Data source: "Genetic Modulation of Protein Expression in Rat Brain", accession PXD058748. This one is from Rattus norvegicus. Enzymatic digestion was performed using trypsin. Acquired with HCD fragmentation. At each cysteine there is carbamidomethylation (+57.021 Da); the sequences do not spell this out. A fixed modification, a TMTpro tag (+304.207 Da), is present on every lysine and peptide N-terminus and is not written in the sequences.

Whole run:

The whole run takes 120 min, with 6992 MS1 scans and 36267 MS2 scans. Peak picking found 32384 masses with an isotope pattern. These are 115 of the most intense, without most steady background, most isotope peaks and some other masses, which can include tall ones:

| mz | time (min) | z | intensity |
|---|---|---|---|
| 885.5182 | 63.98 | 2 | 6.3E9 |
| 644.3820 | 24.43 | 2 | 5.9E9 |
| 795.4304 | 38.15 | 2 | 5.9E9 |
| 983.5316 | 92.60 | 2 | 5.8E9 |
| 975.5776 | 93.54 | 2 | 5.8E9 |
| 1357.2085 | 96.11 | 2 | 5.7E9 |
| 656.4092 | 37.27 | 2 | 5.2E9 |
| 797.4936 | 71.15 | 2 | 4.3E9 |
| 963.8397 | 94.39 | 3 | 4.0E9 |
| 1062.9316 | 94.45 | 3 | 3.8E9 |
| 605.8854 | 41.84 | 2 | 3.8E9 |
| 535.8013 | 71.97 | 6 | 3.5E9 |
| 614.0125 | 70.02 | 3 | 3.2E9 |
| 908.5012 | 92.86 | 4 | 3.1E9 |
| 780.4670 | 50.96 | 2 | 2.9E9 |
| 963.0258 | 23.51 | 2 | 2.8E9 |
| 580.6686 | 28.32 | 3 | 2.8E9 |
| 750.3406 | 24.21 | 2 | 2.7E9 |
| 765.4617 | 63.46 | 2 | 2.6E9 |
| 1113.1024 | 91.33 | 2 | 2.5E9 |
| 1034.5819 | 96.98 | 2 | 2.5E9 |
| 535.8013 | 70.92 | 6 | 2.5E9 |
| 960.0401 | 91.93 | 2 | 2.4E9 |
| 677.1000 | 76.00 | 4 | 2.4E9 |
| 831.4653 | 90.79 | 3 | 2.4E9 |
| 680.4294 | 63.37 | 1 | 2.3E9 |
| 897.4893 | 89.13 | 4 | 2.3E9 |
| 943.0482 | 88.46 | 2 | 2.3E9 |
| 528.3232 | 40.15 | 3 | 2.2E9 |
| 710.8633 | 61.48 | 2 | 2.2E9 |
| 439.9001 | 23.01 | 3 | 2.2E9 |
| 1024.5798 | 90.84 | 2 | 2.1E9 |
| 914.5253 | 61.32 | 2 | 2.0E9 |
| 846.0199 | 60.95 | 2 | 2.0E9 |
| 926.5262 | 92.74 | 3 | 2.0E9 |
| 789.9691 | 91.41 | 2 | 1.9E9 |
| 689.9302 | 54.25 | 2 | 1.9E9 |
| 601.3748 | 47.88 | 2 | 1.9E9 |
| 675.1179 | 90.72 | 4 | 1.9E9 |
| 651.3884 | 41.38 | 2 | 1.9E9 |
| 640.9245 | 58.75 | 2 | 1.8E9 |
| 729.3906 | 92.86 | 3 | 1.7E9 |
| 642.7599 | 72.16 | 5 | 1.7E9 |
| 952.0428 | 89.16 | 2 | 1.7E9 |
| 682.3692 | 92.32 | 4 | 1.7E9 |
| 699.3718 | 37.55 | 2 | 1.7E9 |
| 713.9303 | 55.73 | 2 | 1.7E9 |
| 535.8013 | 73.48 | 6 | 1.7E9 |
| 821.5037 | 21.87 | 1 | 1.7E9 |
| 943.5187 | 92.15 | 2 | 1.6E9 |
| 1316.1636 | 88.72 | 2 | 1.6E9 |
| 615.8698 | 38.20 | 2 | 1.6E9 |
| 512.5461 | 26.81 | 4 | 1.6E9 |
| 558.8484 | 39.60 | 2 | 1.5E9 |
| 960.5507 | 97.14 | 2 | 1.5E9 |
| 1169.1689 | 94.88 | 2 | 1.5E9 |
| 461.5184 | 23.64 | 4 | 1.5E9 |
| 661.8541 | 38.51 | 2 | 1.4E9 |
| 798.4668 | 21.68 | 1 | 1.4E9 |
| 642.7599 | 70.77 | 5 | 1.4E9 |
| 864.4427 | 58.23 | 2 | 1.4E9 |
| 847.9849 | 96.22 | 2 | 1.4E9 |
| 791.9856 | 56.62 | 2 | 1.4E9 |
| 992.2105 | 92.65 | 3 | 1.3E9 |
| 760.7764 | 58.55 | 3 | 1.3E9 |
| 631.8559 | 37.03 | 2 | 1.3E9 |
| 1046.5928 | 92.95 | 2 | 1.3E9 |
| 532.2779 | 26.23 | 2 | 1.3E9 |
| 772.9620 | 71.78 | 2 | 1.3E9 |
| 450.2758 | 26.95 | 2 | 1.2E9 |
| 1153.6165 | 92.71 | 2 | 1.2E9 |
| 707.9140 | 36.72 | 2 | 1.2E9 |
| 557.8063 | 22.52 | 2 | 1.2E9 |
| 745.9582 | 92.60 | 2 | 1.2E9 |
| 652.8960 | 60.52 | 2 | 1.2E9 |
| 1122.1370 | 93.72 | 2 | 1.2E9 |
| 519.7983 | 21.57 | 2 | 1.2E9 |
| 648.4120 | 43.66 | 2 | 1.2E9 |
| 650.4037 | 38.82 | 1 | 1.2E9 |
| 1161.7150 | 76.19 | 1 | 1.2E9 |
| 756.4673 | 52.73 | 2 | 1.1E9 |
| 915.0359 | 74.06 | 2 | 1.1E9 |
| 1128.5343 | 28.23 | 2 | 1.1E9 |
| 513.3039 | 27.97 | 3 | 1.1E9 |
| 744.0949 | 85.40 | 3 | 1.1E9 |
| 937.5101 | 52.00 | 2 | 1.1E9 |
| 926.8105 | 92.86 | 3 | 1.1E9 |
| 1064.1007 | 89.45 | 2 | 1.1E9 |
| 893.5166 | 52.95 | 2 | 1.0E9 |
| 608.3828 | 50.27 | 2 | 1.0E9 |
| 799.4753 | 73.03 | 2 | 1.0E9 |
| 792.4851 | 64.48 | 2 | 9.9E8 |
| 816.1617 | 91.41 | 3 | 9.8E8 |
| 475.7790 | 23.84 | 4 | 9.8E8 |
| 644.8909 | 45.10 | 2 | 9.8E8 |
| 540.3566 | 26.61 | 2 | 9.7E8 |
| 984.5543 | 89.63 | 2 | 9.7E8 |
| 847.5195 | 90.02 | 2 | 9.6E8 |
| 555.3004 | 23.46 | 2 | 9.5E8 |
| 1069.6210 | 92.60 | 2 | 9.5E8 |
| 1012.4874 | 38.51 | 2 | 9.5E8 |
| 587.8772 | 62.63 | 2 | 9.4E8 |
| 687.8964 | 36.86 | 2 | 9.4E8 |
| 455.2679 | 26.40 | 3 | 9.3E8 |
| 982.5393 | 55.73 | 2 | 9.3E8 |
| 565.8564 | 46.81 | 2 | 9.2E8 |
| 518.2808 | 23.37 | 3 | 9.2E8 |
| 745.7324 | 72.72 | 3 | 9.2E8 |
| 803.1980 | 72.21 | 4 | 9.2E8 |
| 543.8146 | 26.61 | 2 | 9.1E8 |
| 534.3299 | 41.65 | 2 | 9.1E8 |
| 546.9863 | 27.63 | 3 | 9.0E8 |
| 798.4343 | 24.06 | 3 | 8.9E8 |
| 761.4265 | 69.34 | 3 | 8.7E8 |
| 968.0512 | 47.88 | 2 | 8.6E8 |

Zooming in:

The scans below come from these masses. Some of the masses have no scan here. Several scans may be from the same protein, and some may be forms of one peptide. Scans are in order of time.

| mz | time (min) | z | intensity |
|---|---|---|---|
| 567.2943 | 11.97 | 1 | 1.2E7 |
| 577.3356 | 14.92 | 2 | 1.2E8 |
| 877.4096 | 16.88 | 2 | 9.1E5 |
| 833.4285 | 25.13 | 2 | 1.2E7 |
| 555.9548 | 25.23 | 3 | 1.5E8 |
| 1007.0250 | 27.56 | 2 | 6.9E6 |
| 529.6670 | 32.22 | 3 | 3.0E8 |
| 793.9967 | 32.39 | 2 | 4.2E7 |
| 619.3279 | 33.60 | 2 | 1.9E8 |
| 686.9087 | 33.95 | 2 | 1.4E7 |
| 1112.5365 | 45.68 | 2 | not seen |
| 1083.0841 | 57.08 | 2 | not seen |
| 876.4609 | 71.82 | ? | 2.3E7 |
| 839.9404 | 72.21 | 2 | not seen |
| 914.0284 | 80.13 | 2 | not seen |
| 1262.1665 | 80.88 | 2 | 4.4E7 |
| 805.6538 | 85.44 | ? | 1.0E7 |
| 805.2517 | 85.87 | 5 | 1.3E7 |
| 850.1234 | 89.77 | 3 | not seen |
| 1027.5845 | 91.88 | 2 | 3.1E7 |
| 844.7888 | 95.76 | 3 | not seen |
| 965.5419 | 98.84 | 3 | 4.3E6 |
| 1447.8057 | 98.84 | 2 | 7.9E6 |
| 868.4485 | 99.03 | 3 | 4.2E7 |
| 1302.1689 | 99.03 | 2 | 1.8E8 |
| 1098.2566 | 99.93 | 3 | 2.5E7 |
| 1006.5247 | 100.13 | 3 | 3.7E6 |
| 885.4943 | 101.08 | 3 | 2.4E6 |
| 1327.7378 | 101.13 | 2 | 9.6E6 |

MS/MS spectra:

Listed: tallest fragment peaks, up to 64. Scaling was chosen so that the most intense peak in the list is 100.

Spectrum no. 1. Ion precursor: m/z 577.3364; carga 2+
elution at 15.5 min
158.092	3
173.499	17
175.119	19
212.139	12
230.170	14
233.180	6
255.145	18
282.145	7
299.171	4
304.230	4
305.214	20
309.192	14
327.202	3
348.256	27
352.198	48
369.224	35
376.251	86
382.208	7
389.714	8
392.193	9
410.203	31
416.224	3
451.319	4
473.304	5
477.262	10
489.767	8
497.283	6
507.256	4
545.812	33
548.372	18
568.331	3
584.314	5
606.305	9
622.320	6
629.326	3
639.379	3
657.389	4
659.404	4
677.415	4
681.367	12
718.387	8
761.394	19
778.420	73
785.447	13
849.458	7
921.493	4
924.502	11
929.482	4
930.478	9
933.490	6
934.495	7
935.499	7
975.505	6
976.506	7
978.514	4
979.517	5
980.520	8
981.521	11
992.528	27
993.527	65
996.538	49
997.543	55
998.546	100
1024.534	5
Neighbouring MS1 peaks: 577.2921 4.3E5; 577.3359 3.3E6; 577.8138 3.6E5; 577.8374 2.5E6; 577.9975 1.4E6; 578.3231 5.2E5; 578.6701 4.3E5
Top candidate: APPSQPPR (99%)
Identified fragments:
* 175.119 = y1
* 369.224 = y3
* 497.283 = y4
* 584.314 = y5
* 681.367 = y6
* 778.420 = y7
* 389.714 = y7++
* 376.251 = b1
* 473.304 = b2
* 657.389 = b4
* 785.447 = b5
* 158.092 = y1-NH3
* 255.145 = y2-NH3
* 352.198 = y3-NH3
* 761.394 = y7-NH3
* 639.379 = b4-H2O
* 348.256 = a1
* 568.331 = p-H2O++
* 282.145 = PPS internal
* 410.203 = PPSQ internal
* 507.256 = PPSQP internal
* 305.214 = whole tag

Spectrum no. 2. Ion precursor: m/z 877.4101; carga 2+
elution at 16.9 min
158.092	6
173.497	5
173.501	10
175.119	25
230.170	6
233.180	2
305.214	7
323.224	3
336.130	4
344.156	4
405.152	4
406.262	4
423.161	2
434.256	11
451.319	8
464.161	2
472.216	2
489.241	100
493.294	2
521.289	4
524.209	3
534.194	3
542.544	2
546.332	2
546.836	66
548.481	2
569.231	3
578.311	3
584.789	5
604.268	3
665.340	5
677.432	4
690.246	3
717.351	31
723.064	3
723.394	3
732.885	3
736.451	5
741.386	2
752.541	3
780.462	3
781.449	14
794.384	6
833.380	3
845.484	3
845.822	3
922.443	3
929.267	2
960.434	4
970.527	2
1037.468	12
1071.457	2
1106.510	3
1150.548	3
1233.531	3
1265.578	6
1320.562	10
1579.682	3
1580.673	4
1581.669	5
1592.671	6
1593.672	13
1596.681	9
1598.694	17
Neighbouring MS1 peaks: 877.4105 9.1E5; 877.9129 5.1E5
Top candidate: ESGSEQDLDGAGER (99%)
Identified fragments:
* 175.119 = y1
* 489.241 = y5
* 604.268 = y6
* 717.351 = y7
* 960.434 = y9
* 1233.531 = y12
* 1320.562 = y13
* 434.256 = b1
* 521.289 = b2
* 578.311 = b3
* 665.340 = b4
* 794.384 = b5
* 922.443 = b6
* 1037.468 = b7
* 1150.548 = b8
* 1265.578 = b9
* 158.092 = y1-NH3
* 344.156 = y3-NH3
* 472.216 = y5-NH3
* 406.262 = a1
* 493.294 = a2
* 305.214 = whole tag

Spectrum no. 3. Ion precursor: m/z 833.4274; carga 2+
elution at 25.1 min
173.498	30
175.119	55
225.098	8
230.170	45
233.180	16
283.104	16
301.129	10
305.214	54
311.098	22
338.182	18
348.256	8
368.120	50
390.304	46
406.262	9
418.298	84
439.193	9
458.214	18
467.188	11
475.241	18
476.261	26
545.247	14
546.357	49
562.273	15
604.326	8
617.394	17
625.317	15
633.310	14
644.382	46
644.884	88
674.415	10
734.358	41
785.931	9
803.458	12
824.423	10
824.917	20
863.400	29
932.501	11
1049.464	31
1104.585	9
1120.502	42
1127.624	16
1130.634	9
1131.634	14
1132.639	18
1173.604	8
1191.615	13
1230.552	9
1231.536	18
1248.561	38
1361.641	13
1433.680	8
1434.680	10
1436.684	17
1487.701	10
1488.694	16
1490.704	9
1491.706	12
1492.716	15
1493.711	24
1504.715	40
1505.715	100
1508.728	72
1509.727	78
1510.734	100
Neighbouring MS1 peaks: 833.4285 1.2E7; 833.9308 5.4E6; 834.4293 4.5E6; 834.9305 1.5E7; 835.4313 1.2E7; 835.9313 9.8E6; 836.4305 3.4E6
Top candidate: LQAGEETASHYR (99%)
Identified fragments:
* 175.119 = y1
* 338.182 = y2
* 475.241 = y3
* 562.273 = y4
* 633.310 = y5
* 734.358 = y6
* 863.400 = y7
* 1049.464 = y9
* 1120.502 = y10
* 1248.561 = y11
* 418.298 = b1
* 546.357 = b2
* 617.394 = b3
* 674.415 = b4
* 803.458 = b5
* 932.501 = b6
* 1104.585 = b8
* 1191.615 = b9
* 458.214 = y3-NH3
* 545.247 = y4-NH3
* 1230.552 = y11-H2O
* 1231.536 = y11-NH3
* 1173.604 = b9-H2O
* 390.304 = a1
* 824.423 = p-H2O++
* 824.917 = p-NH3++
* 305.214 = whole tag

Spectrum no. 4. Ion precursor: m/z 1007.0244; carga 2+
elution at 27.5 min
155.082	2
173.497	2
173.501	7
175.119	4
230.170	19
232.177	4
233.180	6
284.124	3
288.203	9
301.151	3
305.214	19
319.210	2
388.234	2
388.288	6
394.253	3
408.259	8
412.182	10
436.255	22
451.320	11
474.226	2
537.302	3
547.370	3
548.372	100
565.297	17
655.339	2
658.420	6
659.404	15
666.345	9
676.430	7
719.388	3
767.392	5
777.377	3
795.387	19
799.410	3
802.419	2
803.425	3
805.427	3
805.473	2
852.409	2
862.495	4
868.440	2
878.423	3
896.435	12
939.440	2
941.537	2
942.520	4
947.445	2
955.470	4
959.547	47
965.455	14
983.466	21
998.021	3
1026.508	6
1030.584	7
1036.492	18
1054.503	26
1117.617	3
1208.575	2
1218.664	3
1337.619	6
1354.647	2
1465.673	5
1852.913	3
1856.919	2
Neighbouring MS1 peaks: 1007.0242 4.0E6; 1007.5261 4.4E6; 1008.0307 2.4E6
Top candidate: METETSAPGEQPK (99%)
Identified fragments:
* 451.320 = y1
* 548.372 = y2
* 676.430 = y3
* 805.473 = y4
* 862.495 = y5
* 959.547 = y6
* 1030.584 = y7
* 1117.617 = y8
* 1218.664 = y9
* 436.255 = b1
* 565.297 = b2
* 666.345 = b3
* 795.387 = b4
* 896.435 = b5
* 983.466 = b6
* 1054.503 = b7
* 1208.575 = b9
* 1337.619 = b10
* 1465.673 = b11
* 658.420 = y3-H2O
* 659.404 = y3-NH3
* 941.537 = y6-H2O
* 942.520 = y6-NH3
* 777.377 = b4-H2O
* 878.423 = b5-H2O
* 965.455 = b6-H2O
* 1036.492 = b7-H2O
* 408.259 = a1
* 537.302 = a2
* 767.392 = a4
* 868.440 = a5
* 955.470 = a6
* 1026.508 = a7
* 998.021 = p-H2O++
* 155.082 = PG internal
* 284.124 = PGE internal
* 412.182 = PGEQ internal
* 305.214 = whole tag

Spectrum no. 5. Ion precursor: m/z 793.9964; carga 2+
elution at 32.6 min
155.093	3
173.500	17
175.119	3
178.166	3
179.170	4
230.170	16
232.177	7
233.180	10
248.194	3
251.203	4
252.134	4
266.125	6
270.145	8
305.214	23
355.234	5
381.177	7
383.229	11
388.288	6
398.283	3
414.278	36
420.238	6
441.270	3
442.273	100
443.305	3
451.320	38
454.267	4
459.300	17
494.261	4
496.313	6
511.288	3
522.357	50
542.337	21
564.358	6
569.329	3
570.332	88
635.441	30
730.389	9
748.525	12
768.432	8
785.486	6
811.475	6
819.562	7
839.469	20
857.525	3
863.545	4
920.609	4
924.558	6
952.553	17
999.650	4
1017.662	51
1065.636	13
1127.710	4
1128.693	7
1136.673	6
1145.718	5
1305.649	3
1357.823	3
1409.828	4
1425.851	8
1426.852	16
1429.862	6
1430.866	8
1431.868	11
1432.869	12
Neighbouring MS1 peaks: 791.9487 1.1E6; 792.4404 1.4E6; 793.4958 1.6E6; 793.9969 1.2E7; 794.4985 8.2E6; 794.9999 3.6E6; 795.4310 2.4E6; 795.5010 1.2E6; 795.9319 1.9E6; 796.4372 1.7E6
Top candidate: HQPTAIIAK (99%)
Identified fragments:
* 451.320 = y1
* 522.357 = y2
* 635.441 = y3
* 748.525 = y4
* 819.562 = y5
* 920.609 = y6
* 1017.662 = y7
* 1145.718 = y8
* 442.273 = b1
* 570.332 = b2
* 768.432 = b4
* 839.469 = b5
* 420.238 = b5++
* 952.553 = b6
* 1065.636 = b7
* 1136.673 = b8
* 999.650 = y7-H2O
* 1127.710 = y8-H2O
* 1128.693 = y8-NH3
* 564.358 = y8-H2O++
* 414.278 = a1
* 542.337 = a2
* 811.475 = a5
* 924.558 = a6
* 785.486 = p-NH3++
* 252.134 = PTA-H2O internal
* 270.145 = PTA internal
* 383.229 = PTAI internal
* 496.313 = PTAII internal
* 305.214 = whole tag

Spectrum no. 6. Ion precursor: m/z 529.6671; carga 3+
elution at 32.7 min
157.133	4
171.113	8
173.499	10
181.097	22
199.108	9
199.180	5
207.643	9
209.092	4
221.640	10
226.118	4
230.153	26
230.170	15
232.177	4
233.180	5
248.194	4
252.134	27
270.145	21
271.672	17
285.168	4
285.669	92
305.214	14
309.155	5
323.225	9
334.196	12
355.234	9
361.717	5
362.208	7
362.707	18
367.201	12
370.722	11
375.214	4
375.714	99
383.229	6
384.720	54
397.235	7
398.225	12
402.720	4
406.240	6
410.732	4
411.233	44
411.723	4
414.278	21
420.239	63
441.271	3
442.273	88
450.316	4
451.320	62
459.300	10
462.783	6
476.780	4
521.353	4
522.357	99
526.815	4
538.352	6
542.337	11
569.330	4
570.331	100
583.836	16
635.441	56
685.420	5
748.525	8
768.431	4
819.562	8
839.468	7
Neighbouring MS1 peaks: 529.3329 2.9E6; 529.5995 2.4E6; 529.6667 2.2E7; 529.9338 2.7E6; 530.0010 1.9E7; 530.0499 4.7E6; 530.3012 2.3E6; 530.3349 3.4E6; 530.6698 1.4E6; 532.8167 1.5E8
The same neutral mass as scan 5, at another charge and at about the same time. The peaks in common include that scan's b4, b5, b5++, y1, y2, y3, y4 and y5.
Top candidate: HQPTAIIAK (99%)
Identified fragments:
* 451.320 = y1
* 522.357 = y2
* 635.441 = y3
* 748.525 = y4
* 819.562 = y5
* 442.273 = b1
* 221.640 = b1++
* 570.331 = b2
* 285.669 = b2++
* 334.196 = b3++
* 768.431 = b4
* 384.720 = b4++
* 839.468 = b5
* 420.239 = b5++
* 476.780 = b6++
* 375.714 = b4-H2O++
* 411.233 = b5-H2O++
* 411.723 = b5-NH3++
* 414.278 = a1
* 542.337 = a2
* 171.113 = PT-CO internal
* 181.097 = PT-H2O internal
* 199.108 = PT internal
* 226.118 = QP internal
* 252.134 = PTA-H2O internal
* 270.145 = PTA internal
* 383.229 = PTAI internal
* 305.214 = whole tag

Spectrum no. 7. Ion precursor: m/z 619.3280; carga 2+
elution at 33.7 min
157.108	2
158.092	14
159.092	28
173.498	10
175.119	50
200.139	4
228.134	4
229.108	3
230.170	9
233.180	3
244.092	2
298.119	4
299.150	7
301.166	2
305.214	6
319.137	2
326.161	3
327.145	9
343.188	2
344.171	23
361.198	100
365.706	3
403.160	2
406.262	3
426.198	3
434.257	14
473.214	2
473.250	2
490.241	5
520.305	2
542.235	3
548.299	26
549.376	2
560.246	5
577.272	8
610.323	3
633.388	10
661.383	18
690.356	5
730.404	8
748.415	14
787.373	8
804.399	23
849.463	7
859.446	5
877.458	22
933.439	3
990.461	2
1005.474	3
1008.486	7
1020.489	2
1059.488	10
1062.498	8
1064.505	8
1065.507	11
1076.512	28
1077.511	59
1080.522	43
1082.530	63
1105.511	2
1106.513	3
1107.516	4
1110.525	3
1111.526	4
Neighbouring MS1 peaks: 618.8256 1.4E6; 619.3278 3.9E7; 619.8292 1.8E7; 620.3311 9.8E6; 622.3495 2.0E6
Top candidate: ENISEWR (99%)
Identified fragments:
* 175.119 = y1
* 361.198 = y2
* 490.241 = y3
* 577.272 = y4
* 690.356 = y5
* 804.399 = y6
* 434.257 = b1
* 548.299 = b2
* 661.383 = b3
* 748.415 = b4
* 877.458 = b5
* 157.108 = y1-H2O
* 158.092 = y1-NH3
* 343.188 = y2-H2O
* 344.171 = y2-NH3
* 473.214 = y3-NH3
* 560.246 = y4-NH3
* 787.373 = y6-NH3
* 730.404 = b4-H2O
* 859.446 = b5-H2O
* 406.262 = a1
* 520.305 = a2
* 633.388 = a3
* 849.463 = a5
* 610.323 = p-H2O++
* 200.139 = NI-CO internal
* 228.134 = NI internal
* 403.160 = SEW internal
* 159.092 = imm. W
* 305.214 = whole tag

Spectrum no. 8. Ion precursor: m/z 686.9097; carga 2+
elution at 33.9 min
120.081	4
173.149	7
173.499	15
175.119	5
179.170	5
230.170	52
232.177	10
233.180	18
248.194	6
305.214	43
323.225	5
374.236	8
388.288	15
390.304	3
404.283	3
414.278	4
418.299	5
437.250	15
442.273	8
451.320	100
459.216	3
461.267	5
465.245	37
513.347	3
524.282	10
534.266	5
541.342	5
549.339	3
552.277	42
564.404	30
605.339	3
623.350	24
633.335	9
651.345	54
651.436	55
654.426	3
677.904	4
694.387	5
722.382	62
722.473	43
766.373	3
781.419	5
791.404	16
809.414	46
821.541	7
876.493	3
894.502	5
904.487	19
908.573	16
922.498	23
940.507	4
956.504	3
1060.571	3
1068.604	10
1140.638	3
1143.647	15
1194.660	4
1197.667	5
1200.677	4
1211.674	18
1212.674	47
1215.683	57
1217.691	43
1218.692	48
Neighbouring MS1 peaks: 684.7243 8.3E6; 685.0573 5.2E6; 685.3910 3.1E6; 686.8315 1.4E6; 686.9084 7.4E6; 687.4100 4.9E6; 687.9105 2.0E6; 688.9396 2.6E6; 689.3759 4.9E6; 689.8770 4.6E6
Top candidate: CSVASIK (99%)
Identified fragments:
* 451.320 = y1
* 564.404 = y2
* 651.436 = y3
* 722.473 = y4
* 821.541 = y5
* 908.573 = y6
* 465.245 = b1
* 552.277 = b2
* 651.345 = b3
* 722.382 = b4
* 809.414 = b5
* 922.498 = b6
* 534.266 = b2-H2O
* 633.335 = b3-H2O
* 791.404 = b5-H2O
* 904.487 = b6-H2O
* 437.250 = a1
* 524.282 = a2
* 623.350 = a3
* 694.387 = a4
* 781.419 = a5
* 894.502 = a6
* 677.904 = p-H2O++
* 305.214 = whole tag

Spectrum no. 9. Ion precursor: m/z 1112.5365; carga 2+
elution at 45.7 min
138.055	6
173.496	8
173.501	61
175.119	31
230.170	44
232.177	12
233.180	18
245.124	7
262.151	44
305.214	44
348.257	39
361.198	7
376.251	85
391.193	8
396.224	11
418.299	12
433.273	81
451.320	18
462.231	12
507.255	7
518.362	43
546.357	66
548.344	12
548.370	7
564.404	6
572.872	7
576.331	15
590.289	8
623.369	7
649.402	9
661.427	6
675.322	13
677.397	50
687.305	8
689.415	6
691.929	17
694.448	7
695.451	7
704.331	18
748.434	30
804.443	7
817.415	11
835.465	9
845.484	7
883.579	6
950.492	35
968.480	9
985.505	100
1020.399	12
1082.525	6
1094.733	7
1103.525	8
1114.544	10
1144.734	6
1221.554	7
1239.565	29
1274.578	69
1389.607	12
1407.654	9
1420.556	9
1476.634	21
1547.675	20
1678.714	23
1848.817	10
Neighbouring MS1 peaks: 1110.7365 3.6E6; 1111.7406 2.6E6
Top candidate: AGIMASDCEPALNQAESR (99%)
Identified fragments:
* 175.119 = y1
* 262.151 = y2
* 391.193 = y3
* 462.231 = y4
* 590.289 = y5
* 704.331 = y6
* 817.415 = y7
* 985.505 = y9
* 1114.544 = y10
* 1274.578 = y11
* 1389.607 = y12
* 1476.634 = y13
* 1547.675 = y14
* 1678.714 = y15
* 1848.817 = y17
* 376.251 = b1
* 433.273 = b2
* 546.357 = b3
* 677.397 = b4
* 748.434 = b5
* 835.465 = b6
* 950.492 = b7
* 1239.565 = b9
* 1407.654 = b11
* 245.124 = y2-NH3
* 687.305 = y6-NH3
* 968.480 = y9-NH3
* 1221.554 = b9-H2O
* 348.257 = a1
* 518.362 = a3
* 649.402 = a4
* 1103.525 = p-H2O++
* 396.224 = PALN internal
* 305.214 = whole tag

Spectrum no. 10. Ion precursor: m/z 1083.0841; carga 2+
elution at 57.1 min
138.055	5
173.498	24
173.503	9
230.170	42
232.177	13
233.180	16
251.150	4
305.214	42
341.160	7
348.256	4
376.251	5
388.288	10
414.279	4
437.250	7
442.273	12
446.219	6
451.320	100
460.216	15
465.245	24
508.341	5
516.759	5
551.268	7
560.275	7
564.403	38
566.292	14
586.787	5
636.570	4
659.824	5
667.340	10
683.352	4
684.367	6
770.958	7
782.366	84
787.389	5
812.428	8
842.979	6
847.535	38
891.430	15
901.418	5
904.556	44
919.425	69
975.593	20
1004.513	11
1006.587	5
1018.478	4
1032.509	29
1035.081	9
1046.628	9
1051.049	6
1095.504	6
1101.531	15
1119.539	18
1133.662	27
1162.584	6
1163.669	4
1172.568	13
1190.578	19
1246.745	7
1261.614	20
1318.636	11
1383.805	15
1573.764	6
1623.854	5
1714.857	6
Top candidate: CTTDHISAAGPWLK (99%)
Identified fragments:
* 451.320 = y1
* 564.403 = y2
* 847.535 = y4
* 904.556 = y5
* 975.593 = y6
* 1046.628 = y7
* 1133.662 = y8
* 1246.745 = y9
* 1383.805 = y10
* 465.245 = b1
* 566.292 = b2
* 667.340 = b3
* 782.366 = b4
* 919.425 = b5
* 1032.509 = b6
* 1119.539 = b7
* 560.275 = b7++
* 1190.578 = b8
* 1261.614 = b9
* 1318.636 = b10
* 659.824 = b10++
* 1714.857 = b13
* 901.418 = b5-H2O
* 1101.531 = b7-H2O
* 551.268 = b7-H2O++
* 1172.568 = b8-H2O
* 586.787 = b8-H2O++
* 437.250 = a1
* 891.430 = a5
* 1004.513 = a6
* 1162.584 = a8
* 251.150 = HI internal
* 341.160 = GPW internal
* 305.214 = whole tag

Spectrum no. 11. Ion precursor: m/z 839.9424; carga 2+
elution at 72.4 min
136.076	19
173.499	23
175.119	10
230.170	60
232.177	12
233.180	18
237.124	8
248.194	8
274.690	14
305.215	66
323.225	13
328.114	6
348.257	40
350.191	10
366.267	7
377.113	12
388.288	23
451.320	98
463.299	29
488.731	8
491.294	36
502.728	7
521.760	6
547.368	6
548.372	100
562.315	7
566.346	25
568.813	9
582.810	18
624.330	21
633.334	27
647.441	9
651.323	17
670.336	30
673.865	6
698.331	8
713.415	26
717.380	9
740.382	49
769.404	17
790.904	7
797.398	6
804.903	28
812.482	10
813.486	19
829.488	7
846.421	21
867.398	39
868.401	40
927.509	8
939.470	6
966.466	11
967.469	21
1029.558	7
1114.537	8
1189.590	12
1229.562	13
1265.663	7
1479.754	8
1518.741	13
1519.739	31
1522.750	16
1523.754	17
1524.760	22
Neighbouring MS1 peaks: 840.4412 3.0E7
Top candidate: WCTDVFDK (99%)
Identified fragments:
* 451.320 = y1
* 566.346 = y2
* 713.415 = y3
* 812.482 = y4
* 927.509 = y5
* 491.294 = b1
* 651.323 = b2
* 867.398 = b4
* 966.466 = b5
* 463.299 = a1
* 377.113 = CTD internal
* 305.215 = whole tag
* 868.401 = b4 isotope

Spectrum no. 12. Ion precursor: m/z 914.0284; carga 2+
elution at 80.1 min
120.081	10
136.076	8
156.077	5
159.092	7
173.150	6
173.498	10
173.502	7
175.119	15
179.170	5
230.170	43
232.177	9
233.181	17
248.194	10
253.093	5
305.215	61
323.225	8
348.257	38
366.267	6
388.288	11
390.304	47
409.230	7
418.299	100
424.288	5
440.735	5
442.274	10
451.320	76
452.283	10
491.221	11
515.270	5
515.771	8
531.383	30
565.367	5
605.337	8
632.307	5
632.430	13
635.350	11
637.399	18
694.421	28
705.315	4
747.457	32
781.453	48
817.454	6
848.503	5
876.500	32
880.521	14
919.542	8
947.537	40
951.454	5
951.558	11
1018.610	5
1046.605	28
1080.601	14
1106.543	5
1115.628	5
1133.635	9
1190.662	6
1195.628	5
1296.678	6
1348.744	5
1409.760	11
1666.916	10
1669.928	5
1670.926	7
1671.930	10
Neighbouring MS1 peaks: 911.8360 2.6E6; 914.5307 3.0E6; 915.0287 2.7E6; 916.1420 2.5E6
Top candidate: ILTDEAVSGWK (99%)
Identified fragments:
* 451.320 = y1
* 637.399 = y2
* 694.421 = y3
* 781.453 = y4
* 880.521 = y5
* 951.558 = y6
* 1080.601 = y7
* 1195.628 = y8
* 1296.678 = y9
* 1409.760 = y10
* 418.299 = b1
* 531.383 = b2
* 632.430 = b3
* 747.457 = b4
* 876.500 = b5
* 947.537 = b6
* 1046.605 = b7
* 1133.635 = b8
* 1190.662 = b9
* 1115.628 = b8-H2O
* 390.304 = a1
* 848.503 = a5
* 919.542 = a6
* 1018.610 = a7
* 159.092 = imm. W
* 305.215 = whole tag

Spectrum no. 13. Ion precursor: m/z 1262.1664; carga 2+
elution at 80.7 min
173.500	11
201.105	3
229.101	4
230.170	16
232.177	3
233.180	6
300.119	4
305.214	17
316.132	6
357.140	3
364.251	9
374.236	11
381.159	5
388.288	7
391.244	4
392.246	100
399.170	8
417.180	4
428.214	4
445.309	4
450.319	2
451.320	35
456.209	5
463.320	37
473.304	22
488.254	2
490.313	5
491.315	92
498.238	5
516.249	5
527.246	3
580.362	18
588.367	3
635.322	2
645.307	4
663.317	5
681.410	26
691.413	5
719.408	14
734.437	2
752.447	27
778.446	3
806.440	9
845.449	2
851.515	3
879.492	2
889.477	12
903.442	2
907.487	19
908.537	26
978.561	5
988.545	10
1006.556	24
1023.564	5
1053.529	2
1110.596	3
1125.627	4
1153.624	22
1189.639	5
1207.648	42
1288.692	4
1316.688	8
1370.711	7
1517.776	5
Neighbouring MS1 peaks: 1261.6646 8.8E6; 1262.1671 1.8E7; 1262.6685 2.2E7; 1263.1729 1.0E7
Top candidate: SVPMSTVFYPSDGVATEK (99%)
Identified fragments:
* 451.320 = y1
* 580.362 = y2
* 681.410 = y3
* 752.447 = y4
* 851.515 = y5
* 908.537 = y6
* 1023.564 = y7
* 1110.596 = y8
* 1207.648 = y9
* 1370.711 = y10
* 1517.776 = y11
* 392.246 = b1
* 491.315 = b2
* 588.367 = b3
* 719.408 = b4
* 806.440 = b5
* 907.487 = b6
* 1006.556 = b7
* 1153.624 = b8
* 1316.688 = b9
* 734.437 = y4-H2O
* 1189.639 = y9-H2O
* 473.304 = b2-H2O
* 889.477 = b6-H2O
* 988.545 = b7-H2O
* 364.251 = a1
* 463.320 = a2
* 691.413 = a4
* 778.446 = a5
* 879.492 = a6
* 978.561 = a7
* 1125.627 = a8
* 1288.692 = a9
* 201.105 = PM-CO internal
* 229.101 = PM internal
* 300.119 = PSD internal
* 316.132 = PMS internal
* 357.140 = PSDG internal
* 417.180 = PMST internal
* 456.209 = PSDGV internal
* 516.249 = PMSTV internal
* 527.246 = PSDGVA internal
* 663.317 = PMSTVF internal
* 305.214 = whole tag

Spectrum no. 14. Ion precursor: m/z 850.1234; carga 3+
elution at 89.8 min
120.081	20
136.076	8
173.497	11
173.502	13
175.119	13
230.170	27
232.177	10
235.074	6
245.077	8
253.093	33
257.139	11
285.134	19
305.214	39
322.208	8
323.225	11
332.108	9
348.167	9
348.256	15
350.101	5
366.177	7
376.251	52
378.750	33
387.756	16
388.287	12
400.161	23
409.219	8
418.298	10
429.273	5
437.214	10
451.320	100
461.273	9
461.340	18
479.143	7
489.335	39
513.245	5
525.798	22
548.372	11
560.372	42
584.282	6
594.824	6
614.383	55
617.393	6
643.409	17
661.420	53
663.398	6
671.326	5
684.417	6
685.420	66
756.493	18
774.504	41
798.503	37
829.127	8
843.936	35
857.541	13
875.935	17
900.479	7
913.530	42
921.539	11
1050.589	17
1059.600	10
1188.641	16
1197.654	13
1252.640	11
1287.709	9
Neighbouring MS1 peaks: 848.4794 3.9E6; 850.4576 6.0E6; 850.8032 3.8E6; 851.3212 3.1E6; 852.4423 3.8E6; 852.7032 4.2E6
Top candidate: AIATLM(ox)SDEVFHDIAYK (99%)
Identified fragments:
* 451.320 = y1
* 614.383 = y2
* 685.420 = y3
* 798.503 = y4
* 913.530 = y5
* 1050.589 = y6
* 525.798 = y6++
* 1197.654 = y7
* 376.251 = b1
* 489.335 = b2
* 560.372 = b3
* 661.420 = b4
* 774.504 = b5
* 921.539 = b6
* 1252.640 = b9
* 875.935 = b13++
* 643.409 = b4-H2O
* 756.493 = b5-H2O
* 857.541 = b6-CH4SO
* 1059.600 = b8-CH4SO
* 1188.641 = b9-CH4SO
* 1287.709 = b10-CH4SO
* 348.256 = a1
* 461.340 = a2
* 235.074 = M(ox)S internal
* 245.077 = DE internal
* 253.093 = HD internal
* 257.139 = FH-CO internal
* 285.134 = FH internal
* 332.108 = SDE internal
* 350.101 = M(ox)SD internal
* 366.177 = HDI internal
* 400.161 = FHD internal
* 437.214 = HDIA internal
* 479.143 = M(ox)SDE internal
* 513.245 = EVFH internal
* 120.081 = imm. F
* 136.076 = imm. Y
* 305.214 = whole tag

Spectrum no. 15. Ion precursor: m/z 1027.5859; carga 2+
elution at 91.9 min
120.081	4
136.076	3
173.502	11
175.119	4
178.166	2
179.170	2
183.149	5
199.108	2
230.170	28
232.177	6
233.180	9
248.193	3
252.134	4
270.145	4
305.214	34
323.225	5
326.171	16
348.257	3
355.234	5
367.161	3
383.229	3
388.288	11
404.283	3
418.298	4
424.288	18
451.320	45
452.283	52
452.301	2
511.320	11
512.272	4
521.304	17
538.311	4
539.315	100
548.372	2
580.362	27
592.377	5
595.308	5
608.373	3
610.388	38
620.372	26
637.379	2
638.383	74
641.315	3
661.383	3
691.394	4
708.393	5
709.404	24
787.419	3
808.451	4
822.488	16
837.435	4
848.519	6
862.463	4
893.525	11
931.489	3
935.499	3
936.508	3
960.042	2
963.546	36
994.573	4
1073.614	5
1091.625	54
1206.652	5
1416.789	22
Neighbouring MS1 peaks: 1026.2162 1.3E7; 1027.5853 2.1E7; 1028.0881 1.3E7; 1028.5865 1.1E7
Top candidate: FSVPLDPTALEEK (99%)
Identified fragments:
* 451.320 = y1
* 580.362 = y2
* 709.404 = y3
* 822.488 = y4
* 893.525 = y5
* 994.573 = y6
* 1091.625 = y7
* 1206.652 = y8
* 1416.789 = y10
* 452.283 = b1
* 539.315 = b2
* 638.383 = b3
* 848.519 = b5
* 963.546 = b6
* 691.394 = y3-H2O
* 1073.614 = y7-H2O
* 521.304 = b2-H2O
* 620.372 = b3-H2O
* 424.288 = a1
* 511.320 = a2
* 610.388 = a3
* 199.108 = PT internal
* 252.134 = PTA-H2O internal
* 270.145 = PTA internal
* 326.171 = PLD internal
* 383.229 = PTAL internal
* 512.272 = PTALE internal
* 595.308 = PLDPTA internal
* 641.315 = PTALEE internal
* 120.081 = imm. F
* 305.214 = whole tag

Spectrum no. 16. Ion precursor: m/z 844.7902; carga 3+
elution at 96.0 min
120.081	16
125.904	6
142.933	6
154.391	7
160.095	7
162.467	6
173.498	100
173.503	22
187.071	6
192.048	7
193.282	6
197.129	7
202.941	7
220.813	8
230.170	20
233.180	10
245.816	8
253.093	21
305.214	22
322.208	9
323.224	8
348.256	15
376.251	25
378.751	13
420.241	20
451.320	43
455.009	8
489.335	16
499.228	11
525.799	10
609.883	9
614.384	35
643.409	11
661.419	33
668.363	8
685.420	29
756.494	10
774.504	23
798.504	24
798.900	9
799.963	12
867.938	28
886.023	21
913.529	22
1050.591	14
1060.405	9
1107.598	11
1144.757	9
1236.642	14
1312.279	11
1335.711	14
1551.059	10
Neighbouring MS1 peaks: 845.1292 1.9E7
Compared with scan 14, the neutral mass is about 16.00 Da lighter. The peaks in common include that scan's b5, y1, y2, y3, y4, y5, y6 and y6++. Moved by the same mass, divided by the ion's charge: that scan's b9 to 1236.642, b13++ to 867.938.
Top candidate: AIATLMSDEVFHDIAYK (99%)
Identified fragments:
* 451.320 = y1
* 614.384 = y2
* 685.420 = y3
* 798.504 = y4
* 913.529 = y5
* 1050.591 = y6
* 525.799 = y6++
* 376.251 = b1
* 489.335 = b2
* 661.419 = b4
* 774.504 = b5
* 1107.598 = b8
* 1236.642 = b9
* 1335.711 = b10
* 867.938 = b13++
* 643.409 = b4-H2O
* 756.494 = b5-H2O
* 348.256 = a1
* 253.093 = HD internal
* 499.228 = VFHD internal
* 120.081 = imm. F
* 305.214 = whole tag

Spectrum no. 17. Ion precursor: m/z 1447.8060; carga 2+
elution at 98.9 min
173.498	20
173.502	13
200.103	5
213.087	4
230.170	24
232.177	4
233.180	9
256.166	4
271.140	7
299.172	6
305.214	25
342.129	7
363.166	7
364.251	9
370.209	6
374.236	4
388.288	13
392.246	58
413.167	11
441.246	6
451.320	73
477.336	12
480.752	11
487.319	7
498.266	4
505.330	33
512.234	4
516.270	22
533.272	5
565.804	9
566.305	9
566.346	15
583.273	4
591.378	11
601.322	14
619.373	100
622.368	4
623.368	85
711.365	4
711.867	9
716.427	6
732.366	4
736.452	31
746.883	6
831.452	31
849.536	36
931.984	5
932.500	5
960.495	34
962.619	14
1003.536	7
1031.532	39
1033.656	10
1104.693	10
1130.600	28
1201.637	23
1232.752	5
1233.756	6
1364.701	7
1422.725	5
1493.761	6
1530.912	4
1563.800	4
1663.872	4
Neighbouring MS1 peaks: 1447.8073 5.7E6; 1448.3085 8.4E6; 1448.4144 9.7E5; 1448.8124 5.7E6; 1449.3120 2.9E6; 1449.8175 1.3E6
Top candidate: SINPDEAVAYGAAVQAAILIGDK (99%)
Identified fragments:
* 451.320 = y1
* 566.346 = y2
* 623.368 = y3
* 736.452 = y4
* 849.536 = y5
* 962.619 = y6
* 1033.656 = y7
* 1104.693 = y8
* 1232.752 = y9
* 1530.912 = y13
* 392.246 = b1
* 505.330 = b2
* 619.373 = b3
* 716.427 = b4
* 831.452 = b5
* 960.495 = b6
* 1031.532 = b7
* 1130.600 = b8
* 1201.637 = b9
* 1364.701 = b10
* 1563.800 = b13
* 487.319 = b2-H2O
* 364.251 = a1
* 477.336 = a2
* 591.378 = a3
* 932.500 = a6
* 1003.536 = a7
* 200.103 = QA internal
* 213.087 = PD internal
* 256.166 = AAI internal
* 271.140 = QAA internal
* 299.172 = AVQ internal
* 342.129 = PDE internal
* 363.166 = AYGA internal
* 370.209 = AAVQ internal
* 413.167 = PDEA internal
* 512.234 = PDEAV internal
* 583.273 = PDEAVA internal
* 305.214 = whole tag
* 1233.756 = y9 isotope

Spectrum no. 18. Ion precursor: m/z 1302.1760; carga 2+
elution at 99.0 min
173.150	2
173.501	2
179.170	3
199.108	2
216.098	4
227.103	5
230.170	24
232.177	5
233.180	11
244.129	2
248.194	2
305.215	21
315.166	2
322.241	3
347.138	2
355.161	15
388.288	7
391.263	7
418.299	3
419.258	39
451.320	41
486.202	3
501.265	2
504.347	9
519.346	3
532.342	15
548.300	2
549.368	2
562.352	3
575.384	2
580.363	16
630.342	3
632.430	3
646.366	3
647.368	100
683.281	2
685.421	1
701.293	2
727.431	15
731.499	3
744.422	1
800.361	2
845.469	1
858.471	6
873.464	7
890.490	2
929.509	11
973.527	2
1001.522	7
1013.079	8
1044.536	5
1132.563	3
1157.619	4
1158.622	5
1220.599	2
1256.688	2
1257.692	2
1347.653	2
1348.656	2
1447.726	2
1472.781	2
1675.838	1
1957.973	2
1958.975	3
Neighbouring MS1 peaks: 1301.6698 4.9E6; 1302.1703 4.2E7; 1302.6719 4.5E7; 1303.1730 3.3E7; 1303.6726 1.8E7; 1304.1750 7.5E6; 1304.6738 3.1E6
Top candidate: NLDPEQMSQVLDAMFEK (90%)
Identified fragments:
* 451.320 = y1
* 580.363 = y2
* 727.431 = y3
* 858.471 = y4
* 929.509 = y5
* 1044.536 = y6
* 1157.619 = y7
* 1256.688 = y8
* 419.258 = b1
* 532.342 = b2
* 647.368 = b3
* 744.422 = b4
* 873.464 = b5
* 1001.522 = b6
* 1132.563 = b7
* 1347.653 = b9
* 562.352 = y2-H2O
* 630.342 = b3-NH3
* 391.263 = a1
* 504.347 = a2
* 845.469 = a5
* 973.527 = a6
* 199.108 = PE-CO internal
* 216.098 = SQ internal
* 227.103 = PE internal
* 315.166 = SQV internal
* 347.138 = QMS internal
* 355.161 = PEQ internal
* 486.202 = PEQM internal
* 701.293 = PEQMSQ internal
* 305.215 = whole tag
* 1158.622 = y7 isotope
* 1348.656 = b9 isotope

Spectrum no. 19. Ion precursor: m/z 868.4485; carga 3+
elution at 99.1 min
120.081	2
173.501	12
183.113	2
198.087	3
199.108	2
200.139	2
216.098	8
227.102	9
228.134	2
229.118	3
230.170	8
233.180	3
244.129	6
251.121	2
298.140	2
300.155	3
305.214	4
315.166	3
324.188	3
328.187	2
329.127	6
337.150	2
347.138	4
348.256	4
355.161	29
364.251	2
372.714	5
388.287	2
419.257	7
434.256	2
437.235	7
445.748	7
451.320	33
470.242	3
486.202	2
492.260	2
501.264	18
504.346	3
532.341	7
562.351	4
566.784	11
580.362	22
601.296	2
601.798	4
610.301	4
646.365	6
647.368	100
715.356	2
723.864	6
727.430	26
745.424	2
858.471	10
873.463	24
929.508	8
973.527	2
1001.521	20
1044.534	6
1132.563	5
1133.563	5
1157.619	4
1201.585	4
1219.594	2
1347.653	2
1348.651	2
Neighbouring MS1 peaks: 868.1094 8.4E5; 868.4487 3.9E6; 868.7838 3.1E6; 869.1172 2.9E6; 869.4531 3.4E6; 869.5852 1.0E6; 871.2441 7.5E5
The same neutral mass as scan 18, in a different charge state and at about the same time. Recurring here: scan 18's b9, y1, y2, y3, y4, y5, y6 and y7.
Top candidate: NLDPEQMSQVLDAMFEK (99%)
Identified fragments:
* 451.320 = y1
* 580.362 = y2
* 727.430 = y3
* 858.471 = y4
* 929.508 = y5
* 1044.534 = y6
* 1157.619 = y7
* 419.257 = b1
* 532.341 = b2
* 647.368 = b3
* 873.463 = b5
* 1001.521 = b6
* 1132.563 = b7
* 1219.594 = b8
* 1347.653 = b9
* 562.351 = y2-H2O
* 1201.585 = b8-H2O
* 504.346 = a2
* 973.527 = a6
* 198.087 = SQ-H2O internal
* 199.108 = PE-CO internal
* 200.139 = QV-CO internal
* 216.098 = SQ internal
* 227.102 = PE internal
* 228.134 = QV internal
* 229.118 = LD internal
* 300.155 = LDA internal
* 315.166 = SQV internal
* 328.187 = VLD internal
* 329.127 = QMS-H2O internal
* 337.150 = PEQ-H2O internal
* 347.138 = QMS internal
* 355.161 = PEQ internal
* 486.202 = PEQM internal
* 120.081 = imm. F
* 305.214 = whole tag
* 1133.563 = b7 isotope
* 1348.651 = b9 isotope

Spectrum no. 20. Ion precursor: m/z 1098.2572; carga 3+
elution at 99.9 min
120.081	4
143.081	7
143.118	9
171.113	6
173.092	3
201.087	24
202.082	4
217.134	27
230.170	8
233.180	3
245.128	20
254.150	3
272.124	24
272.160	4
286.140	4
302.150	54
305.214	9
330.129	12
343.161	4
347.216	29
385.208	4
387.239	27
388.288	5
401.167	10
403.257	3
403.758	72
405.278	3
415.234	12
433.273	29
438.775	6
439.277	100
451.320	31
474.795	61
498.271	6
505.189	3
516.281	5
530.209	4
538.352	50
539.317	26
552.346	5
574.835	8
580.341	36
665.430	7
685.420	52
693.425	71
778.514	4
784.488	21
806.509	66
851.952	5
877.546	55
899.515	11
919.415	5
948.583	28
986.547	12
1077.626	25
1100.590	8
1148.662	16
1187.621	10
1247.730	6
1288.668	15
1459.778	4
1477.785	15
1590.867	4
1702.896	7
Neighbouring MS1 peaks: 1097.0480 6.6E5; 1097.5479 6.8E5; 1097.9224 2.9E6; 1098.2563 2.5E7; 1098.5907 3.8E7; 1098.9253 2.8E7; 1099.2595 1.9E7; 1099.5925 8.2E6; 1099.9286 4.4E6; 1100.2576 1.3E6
Top candidate: QFLLAAEAVDDIPFGITSNSDVFSK (99%)
Identified fragments:
* 451.320 = y1
* 538.352 = y2
* 685.420 = y3
* 784.488 = y4
* 899.515 = y5
* 986.547 = y6
* 1100.590 = y7
* 1187.621 = y8
* 1288.668 = y9
* 1702.896 = y13
* 851.952 = y13++
* 433.273 = b1
* 580.341 = b2
* 693.425 = b3
* 806.509 = b4
* 877.546 = b5
* 948.583 = b6
* 1077.626 = b7
* 1148.662 = b8
* 1247.730 = b9
* 1477.785 = b11
* 1590.867 = b12
* 1459.778 = b11-H2O
* 405.278 = a1
* 552.346 = a2
* 665.430 = a3
* 778.514 = a4
* 143.081 = AA internal
* 143.118 = AV-CO internal
* 171.113 = AV internal
* 173.092 = AE-CO internal
* 201.087 = AE internal
* 202.082 = SN internal
* 217.134 = PF-CO internal
* 245.128 = PF internal
* 254.150 = GIT-H2O internal
* 272.124 = AAE internal
* 272.160 = GIT internal
* 286.140 = AVD internal
* 302.150 = PFG internal
* 330.129 = VDD internal
* 343.161 = AAEA internal
* 385.208 = LAAE internal
* 401.167 = AVDD internal
* 415.234 = IPFG internal
* 516.281 = PFGIT internal
* 120.081 = imm. F
* 305.214 = whole tag

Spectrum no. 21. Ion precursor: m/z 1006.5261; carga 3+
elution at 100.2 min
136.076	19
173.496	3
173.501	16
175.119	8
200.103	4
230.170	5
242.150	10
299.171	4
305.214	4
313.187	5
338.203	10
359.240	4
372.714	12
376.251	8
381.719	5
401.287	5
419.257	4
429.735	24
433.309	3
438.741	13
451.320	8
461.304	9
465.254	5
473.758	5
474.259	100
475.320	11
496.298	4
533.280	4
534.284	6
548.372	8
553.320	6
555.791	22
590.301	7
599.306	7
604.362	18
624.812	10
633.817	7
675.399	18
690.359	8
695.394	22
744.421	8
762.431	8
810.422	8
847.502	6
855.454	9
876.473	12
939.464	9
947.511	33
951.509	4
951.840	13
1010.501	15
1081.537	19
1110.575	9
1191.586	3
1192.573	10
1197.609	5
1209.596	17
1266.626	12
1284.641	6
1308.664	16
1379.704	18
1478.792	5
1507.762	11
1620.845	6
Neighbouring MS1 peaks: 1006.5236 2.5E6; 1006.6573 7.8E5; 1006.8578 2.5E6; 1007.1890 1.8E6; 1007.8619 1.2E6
Top candidate: AVEASNAYSSILQAVQAAEDAAGHALR (99%)
Identified fragments:
* 175.119 = y1
* 359.240 = y3
* 496.298 = y4
* 553.320 = y5
* 695.394 = y7
* 810.422 = y8
* 939.464 = y9
* 1010.501 = y10
* 1081.537 = y11
* 1209.596 = y12
* 1308.664 = y13
* 1379.704 = y14
* 690.359 = y14++
* 1507.762 = y15
* 1620.845 = y16
* 376.251 = b1
* 475.320 = b2
* 604.362 = b3
* 675.399 = b4
* 762.431 = b5
* 876.473 = b6
* 947.511 = b7
* 1110.575 = b8
* 1197.609 = b9
* 1284.641 = b10
* 1191.586 = y12-H2O
* 1192.573 = y12-NH3
* 744.421 = b5-H2O
* 1266.626 = b10-H2O
* 200.103 = QA internal
* 242.150 = LQ internal
* 299.171 = QAV internal
* 313.187 = LQA internal
* 136.076 = imm. Y
* 305.214 = whole tag

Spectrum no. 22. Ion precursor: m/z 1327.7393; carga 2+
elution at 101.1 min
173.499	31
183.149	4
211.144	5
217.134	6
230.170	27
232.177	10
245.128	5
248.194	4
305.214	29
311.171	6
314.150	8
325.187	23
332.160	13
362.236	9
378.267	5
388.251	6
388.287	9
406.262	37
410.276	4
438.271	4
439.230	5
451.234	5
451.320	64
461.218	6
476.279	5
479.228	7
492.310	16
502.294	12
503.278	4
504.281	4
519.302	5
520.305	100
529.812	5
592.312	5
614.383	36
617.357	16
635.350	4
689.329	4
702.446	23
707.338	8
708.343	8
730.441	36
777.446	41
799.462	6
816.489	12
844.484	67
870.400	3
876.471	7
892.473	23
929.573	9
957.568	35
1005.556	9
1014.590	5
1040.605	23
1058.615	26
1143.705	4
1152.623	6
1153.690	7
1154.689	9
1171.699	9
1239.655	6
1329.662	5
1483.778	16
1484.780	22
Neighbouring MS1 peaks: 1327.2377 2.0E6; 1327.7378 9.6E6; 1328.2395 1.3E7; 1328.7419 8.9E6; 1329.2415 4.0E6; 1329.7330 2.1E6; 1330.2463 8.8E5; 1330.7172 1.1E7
Top candidate: TNPLNITLPFSFIDYYK (99%)
Identified fragments:
* 451.320 = y1
* 614.383 = y2
* 777.446 = y3
* 892.473 = y4
* 1005.556 = y5
* 1152.623 = y6
* 1239.655 = y7
* 1483.778 = y9
* 406.262 = b1
* 520.305 = b2
* 617.357 = b3
* 730.441 = b4
* 844.484 = b5
* 957.568 = b6
* 1058.615 = b7
* 1171.699 = b8
* 502.294 = b2-H2O
* 503.278 = b2-NH3
* 1040.605 = b7-H2O
* 1153.690 = b8-H2O
* 378.267 = a1
* 492.310 = a2
* 702.446 = a4
* 816.489 = a5
* 929.573 = a6
* 1143.705 = a8
* 183.149 = PL-CO internal
* 211.144 = PL internal
* 217.134 = PF-CO internal
* 245.128 = PF internal
* 314.150 = PFS-H2O internal
* 325.187 = NPL internal
* 332.160 = PFS internal
* 438.271 = PLNI internal
* 439.230 = NPLN internal
* 479.228 = PFSF internal
* 592.312 = PFSFI internal
* 707.338 = PFSFID internal
* 305.214 = whole tag
* 1154.689 = b8-H2O isotope
* 1484.780 = y9 isotope

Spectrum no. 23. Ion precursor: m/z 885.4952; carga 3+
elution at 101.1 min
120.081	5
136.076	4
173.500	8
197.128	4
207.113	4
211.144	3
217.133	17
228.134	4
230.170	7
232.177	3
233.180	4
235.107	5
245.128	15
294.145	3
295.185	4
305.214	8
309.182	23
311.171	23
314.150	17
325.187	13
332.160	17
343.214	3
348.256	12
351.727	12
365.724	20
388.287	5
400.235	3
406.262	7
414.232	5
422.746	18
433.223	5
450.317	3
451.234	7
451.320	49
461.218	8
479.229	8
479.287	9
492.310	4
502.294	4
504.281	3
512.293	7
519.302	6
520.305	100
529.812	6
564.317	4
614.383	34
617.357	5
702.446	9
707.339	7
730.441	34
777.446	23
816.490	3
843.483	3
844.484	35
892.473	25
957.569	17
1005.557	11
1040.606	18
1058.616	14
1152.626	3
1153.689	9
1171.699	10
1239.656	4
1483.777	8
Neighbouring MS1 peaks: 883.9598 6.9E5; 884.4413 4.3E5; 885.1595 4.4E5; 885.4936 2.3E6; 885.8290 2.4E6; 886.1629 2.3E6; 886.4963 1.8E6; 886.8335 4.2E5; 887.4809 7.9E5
Same neutral mass as scan 22, at another charge and at about the same time. Shared peaks include scan 22's y1, y2, y3, y4, y5, y6, y7 and y9.
Top candidate: TNPLNITLPFSFIDYYK (99%)
Identified fragments:
* 451.320 = y1
* 614.383 = y2
* 777.446 = y3
* 892.473 = y4
* 1005.557 = y5
* 1152.626 = y6
* 1239.656 = y7
* 1483.777 = y9
* 406.262 = b1
* 520.305 = b2
* 617.357 = b3
* 730.441 = b4
* 844.484 = b5
* 957.569 = b6
* 1058.616 = b7
* 1171.699 = b8
* 502.294 = b2-H2O
* 1040.606 = b7-H2O
* 1153.689 = b8-H2O
* 492.310 = a2
* 702.446 = a4
* 816.490 = a5
* 207.113 = FS-CO internal
* 211.144 = PL internal
* 217.133 = PF-CO internal
* 228.134 = LN internal
* 235.107 = FS internal
* 245.128 = PF internal
* 314.150 = PFS-H2O internal
* 325.187 = NPL internal
* 332.160 = PFS internal
* 479.229 = PFSF internal
* 707.339 = PFSFID internal
* 120.081 = imm. F
* 136.076 = imm. Y
* 305.214 = whole tag

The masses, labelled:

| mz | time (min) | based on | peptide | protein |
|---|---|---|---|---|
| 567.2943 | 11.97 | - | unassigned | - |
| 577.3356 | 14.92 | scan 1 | APPSQPPR | Cntn1 |
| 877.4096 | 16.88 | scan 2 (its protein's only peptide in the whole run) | ESGSEQDLDGAGER | Zc3h18 (rests on one peptide) |
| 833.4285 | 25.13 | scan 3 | LQAGEETASHYR | Ncdn |
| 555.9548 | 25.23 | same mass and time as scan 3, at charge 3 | LQAGEETASHYR | Ncdn |
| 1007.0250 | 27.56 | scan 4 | METETSAPGEQPK | Slc4a4 (or a close relative) |
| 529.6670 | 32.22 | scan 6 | HQPTAIIAK | Tkt |
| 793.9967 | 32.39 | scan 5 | HQPTAIIAK | Tkt |
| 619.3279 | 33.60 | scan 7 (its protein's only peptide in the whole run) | ENISEWR | Prps1 (rests on one peptide) |
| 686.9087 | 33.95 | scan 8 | CSVASIK | Eif2s2 |
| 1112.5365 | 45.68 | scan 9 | AGIMASDCEPALNQAESR | Ncdn |
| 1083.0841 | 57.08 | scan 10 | CTTDHISAAGPWLK | Aco2 |
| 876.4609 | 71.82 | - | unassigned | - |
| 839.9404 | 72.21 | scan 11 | WCTDVFDK | Hspa12a |
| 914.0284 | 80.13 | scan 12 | ILTDEAVSGWK | Usp9x |
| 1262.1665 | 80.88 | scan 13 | SVPMSTVFYPSDGVATEK | Tkt |
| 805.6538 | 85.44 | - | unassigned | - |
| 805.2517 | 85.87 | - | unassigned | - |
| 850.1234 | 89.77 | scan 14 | AIATLM(ox)SDEVFHDIAYK | Slc4a4 (or a close relative) |
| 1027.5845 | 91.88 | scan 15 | FSVPLDPTALEEK | Syt12 |
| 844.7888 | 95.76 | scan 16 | AIATLMSDEVFHDIAYK | Slc4a4 (or a close relative) |
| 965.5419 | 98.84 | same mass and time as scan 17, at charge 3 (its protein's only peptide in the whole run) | SINPDEAVAYGAAVQAAILIGDK | Hspa2 (rests on one peptide) |
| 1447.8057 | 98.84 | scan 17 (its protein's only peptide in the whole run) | SINPDEAVAYGAAVQAAILIGDK | Hspa2 (rests on one peptide) |
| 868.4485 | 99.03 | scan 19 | NLDPEQMSQVLDAMFEK | Prkar2b |
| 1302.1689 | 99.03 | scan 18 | NLDPEQMSQVLDAMFEK | Prkar2b |
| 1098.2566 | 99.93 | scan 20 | QFLLAAEAVDDIPFGITSNSDVFSK | P4hb |
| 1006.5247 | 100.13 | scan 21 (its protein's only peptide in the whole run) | AVEASNAYSSILQAVQAAEDAAGHALR | Lama5 (rests on one peptide) |
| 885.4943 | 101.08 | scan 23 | TNPLNITLPFSFIDYYK | Hspa12a |
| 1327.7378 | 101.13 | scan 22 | TNPLNITLPFSFIDYYK | Hspa12a |

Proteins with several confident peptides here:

- Scans 3 and 9: 2 peptides of Neurochondrin (Ncdn, O35095). These scans cover residues 15-32 and 707-718 of its 729 residues.
- Scans 4, 14 and 16: 2 peptides of Isoform 3 of Electrogenic sodium bicarbonate cotransporter 1 (Slc4a4, Q9JI66-3). These scans cover residues 343-359 and 857-869 of its 1094 residues. Each could also come from a close relative.
- Scans 5, 6 and 13: 2 peptides of Transketolase (Tkt, P50137). These scans cover residues 233-241 and 439-456 of its 623 residues.
- Scans 11, 22 and 23: 2 peptides of Heat shock 70 kDa protein 12A (Hspa12a, A0A8I6A691). These scans cover residues 414-430 and 579-586 of its 691 residues.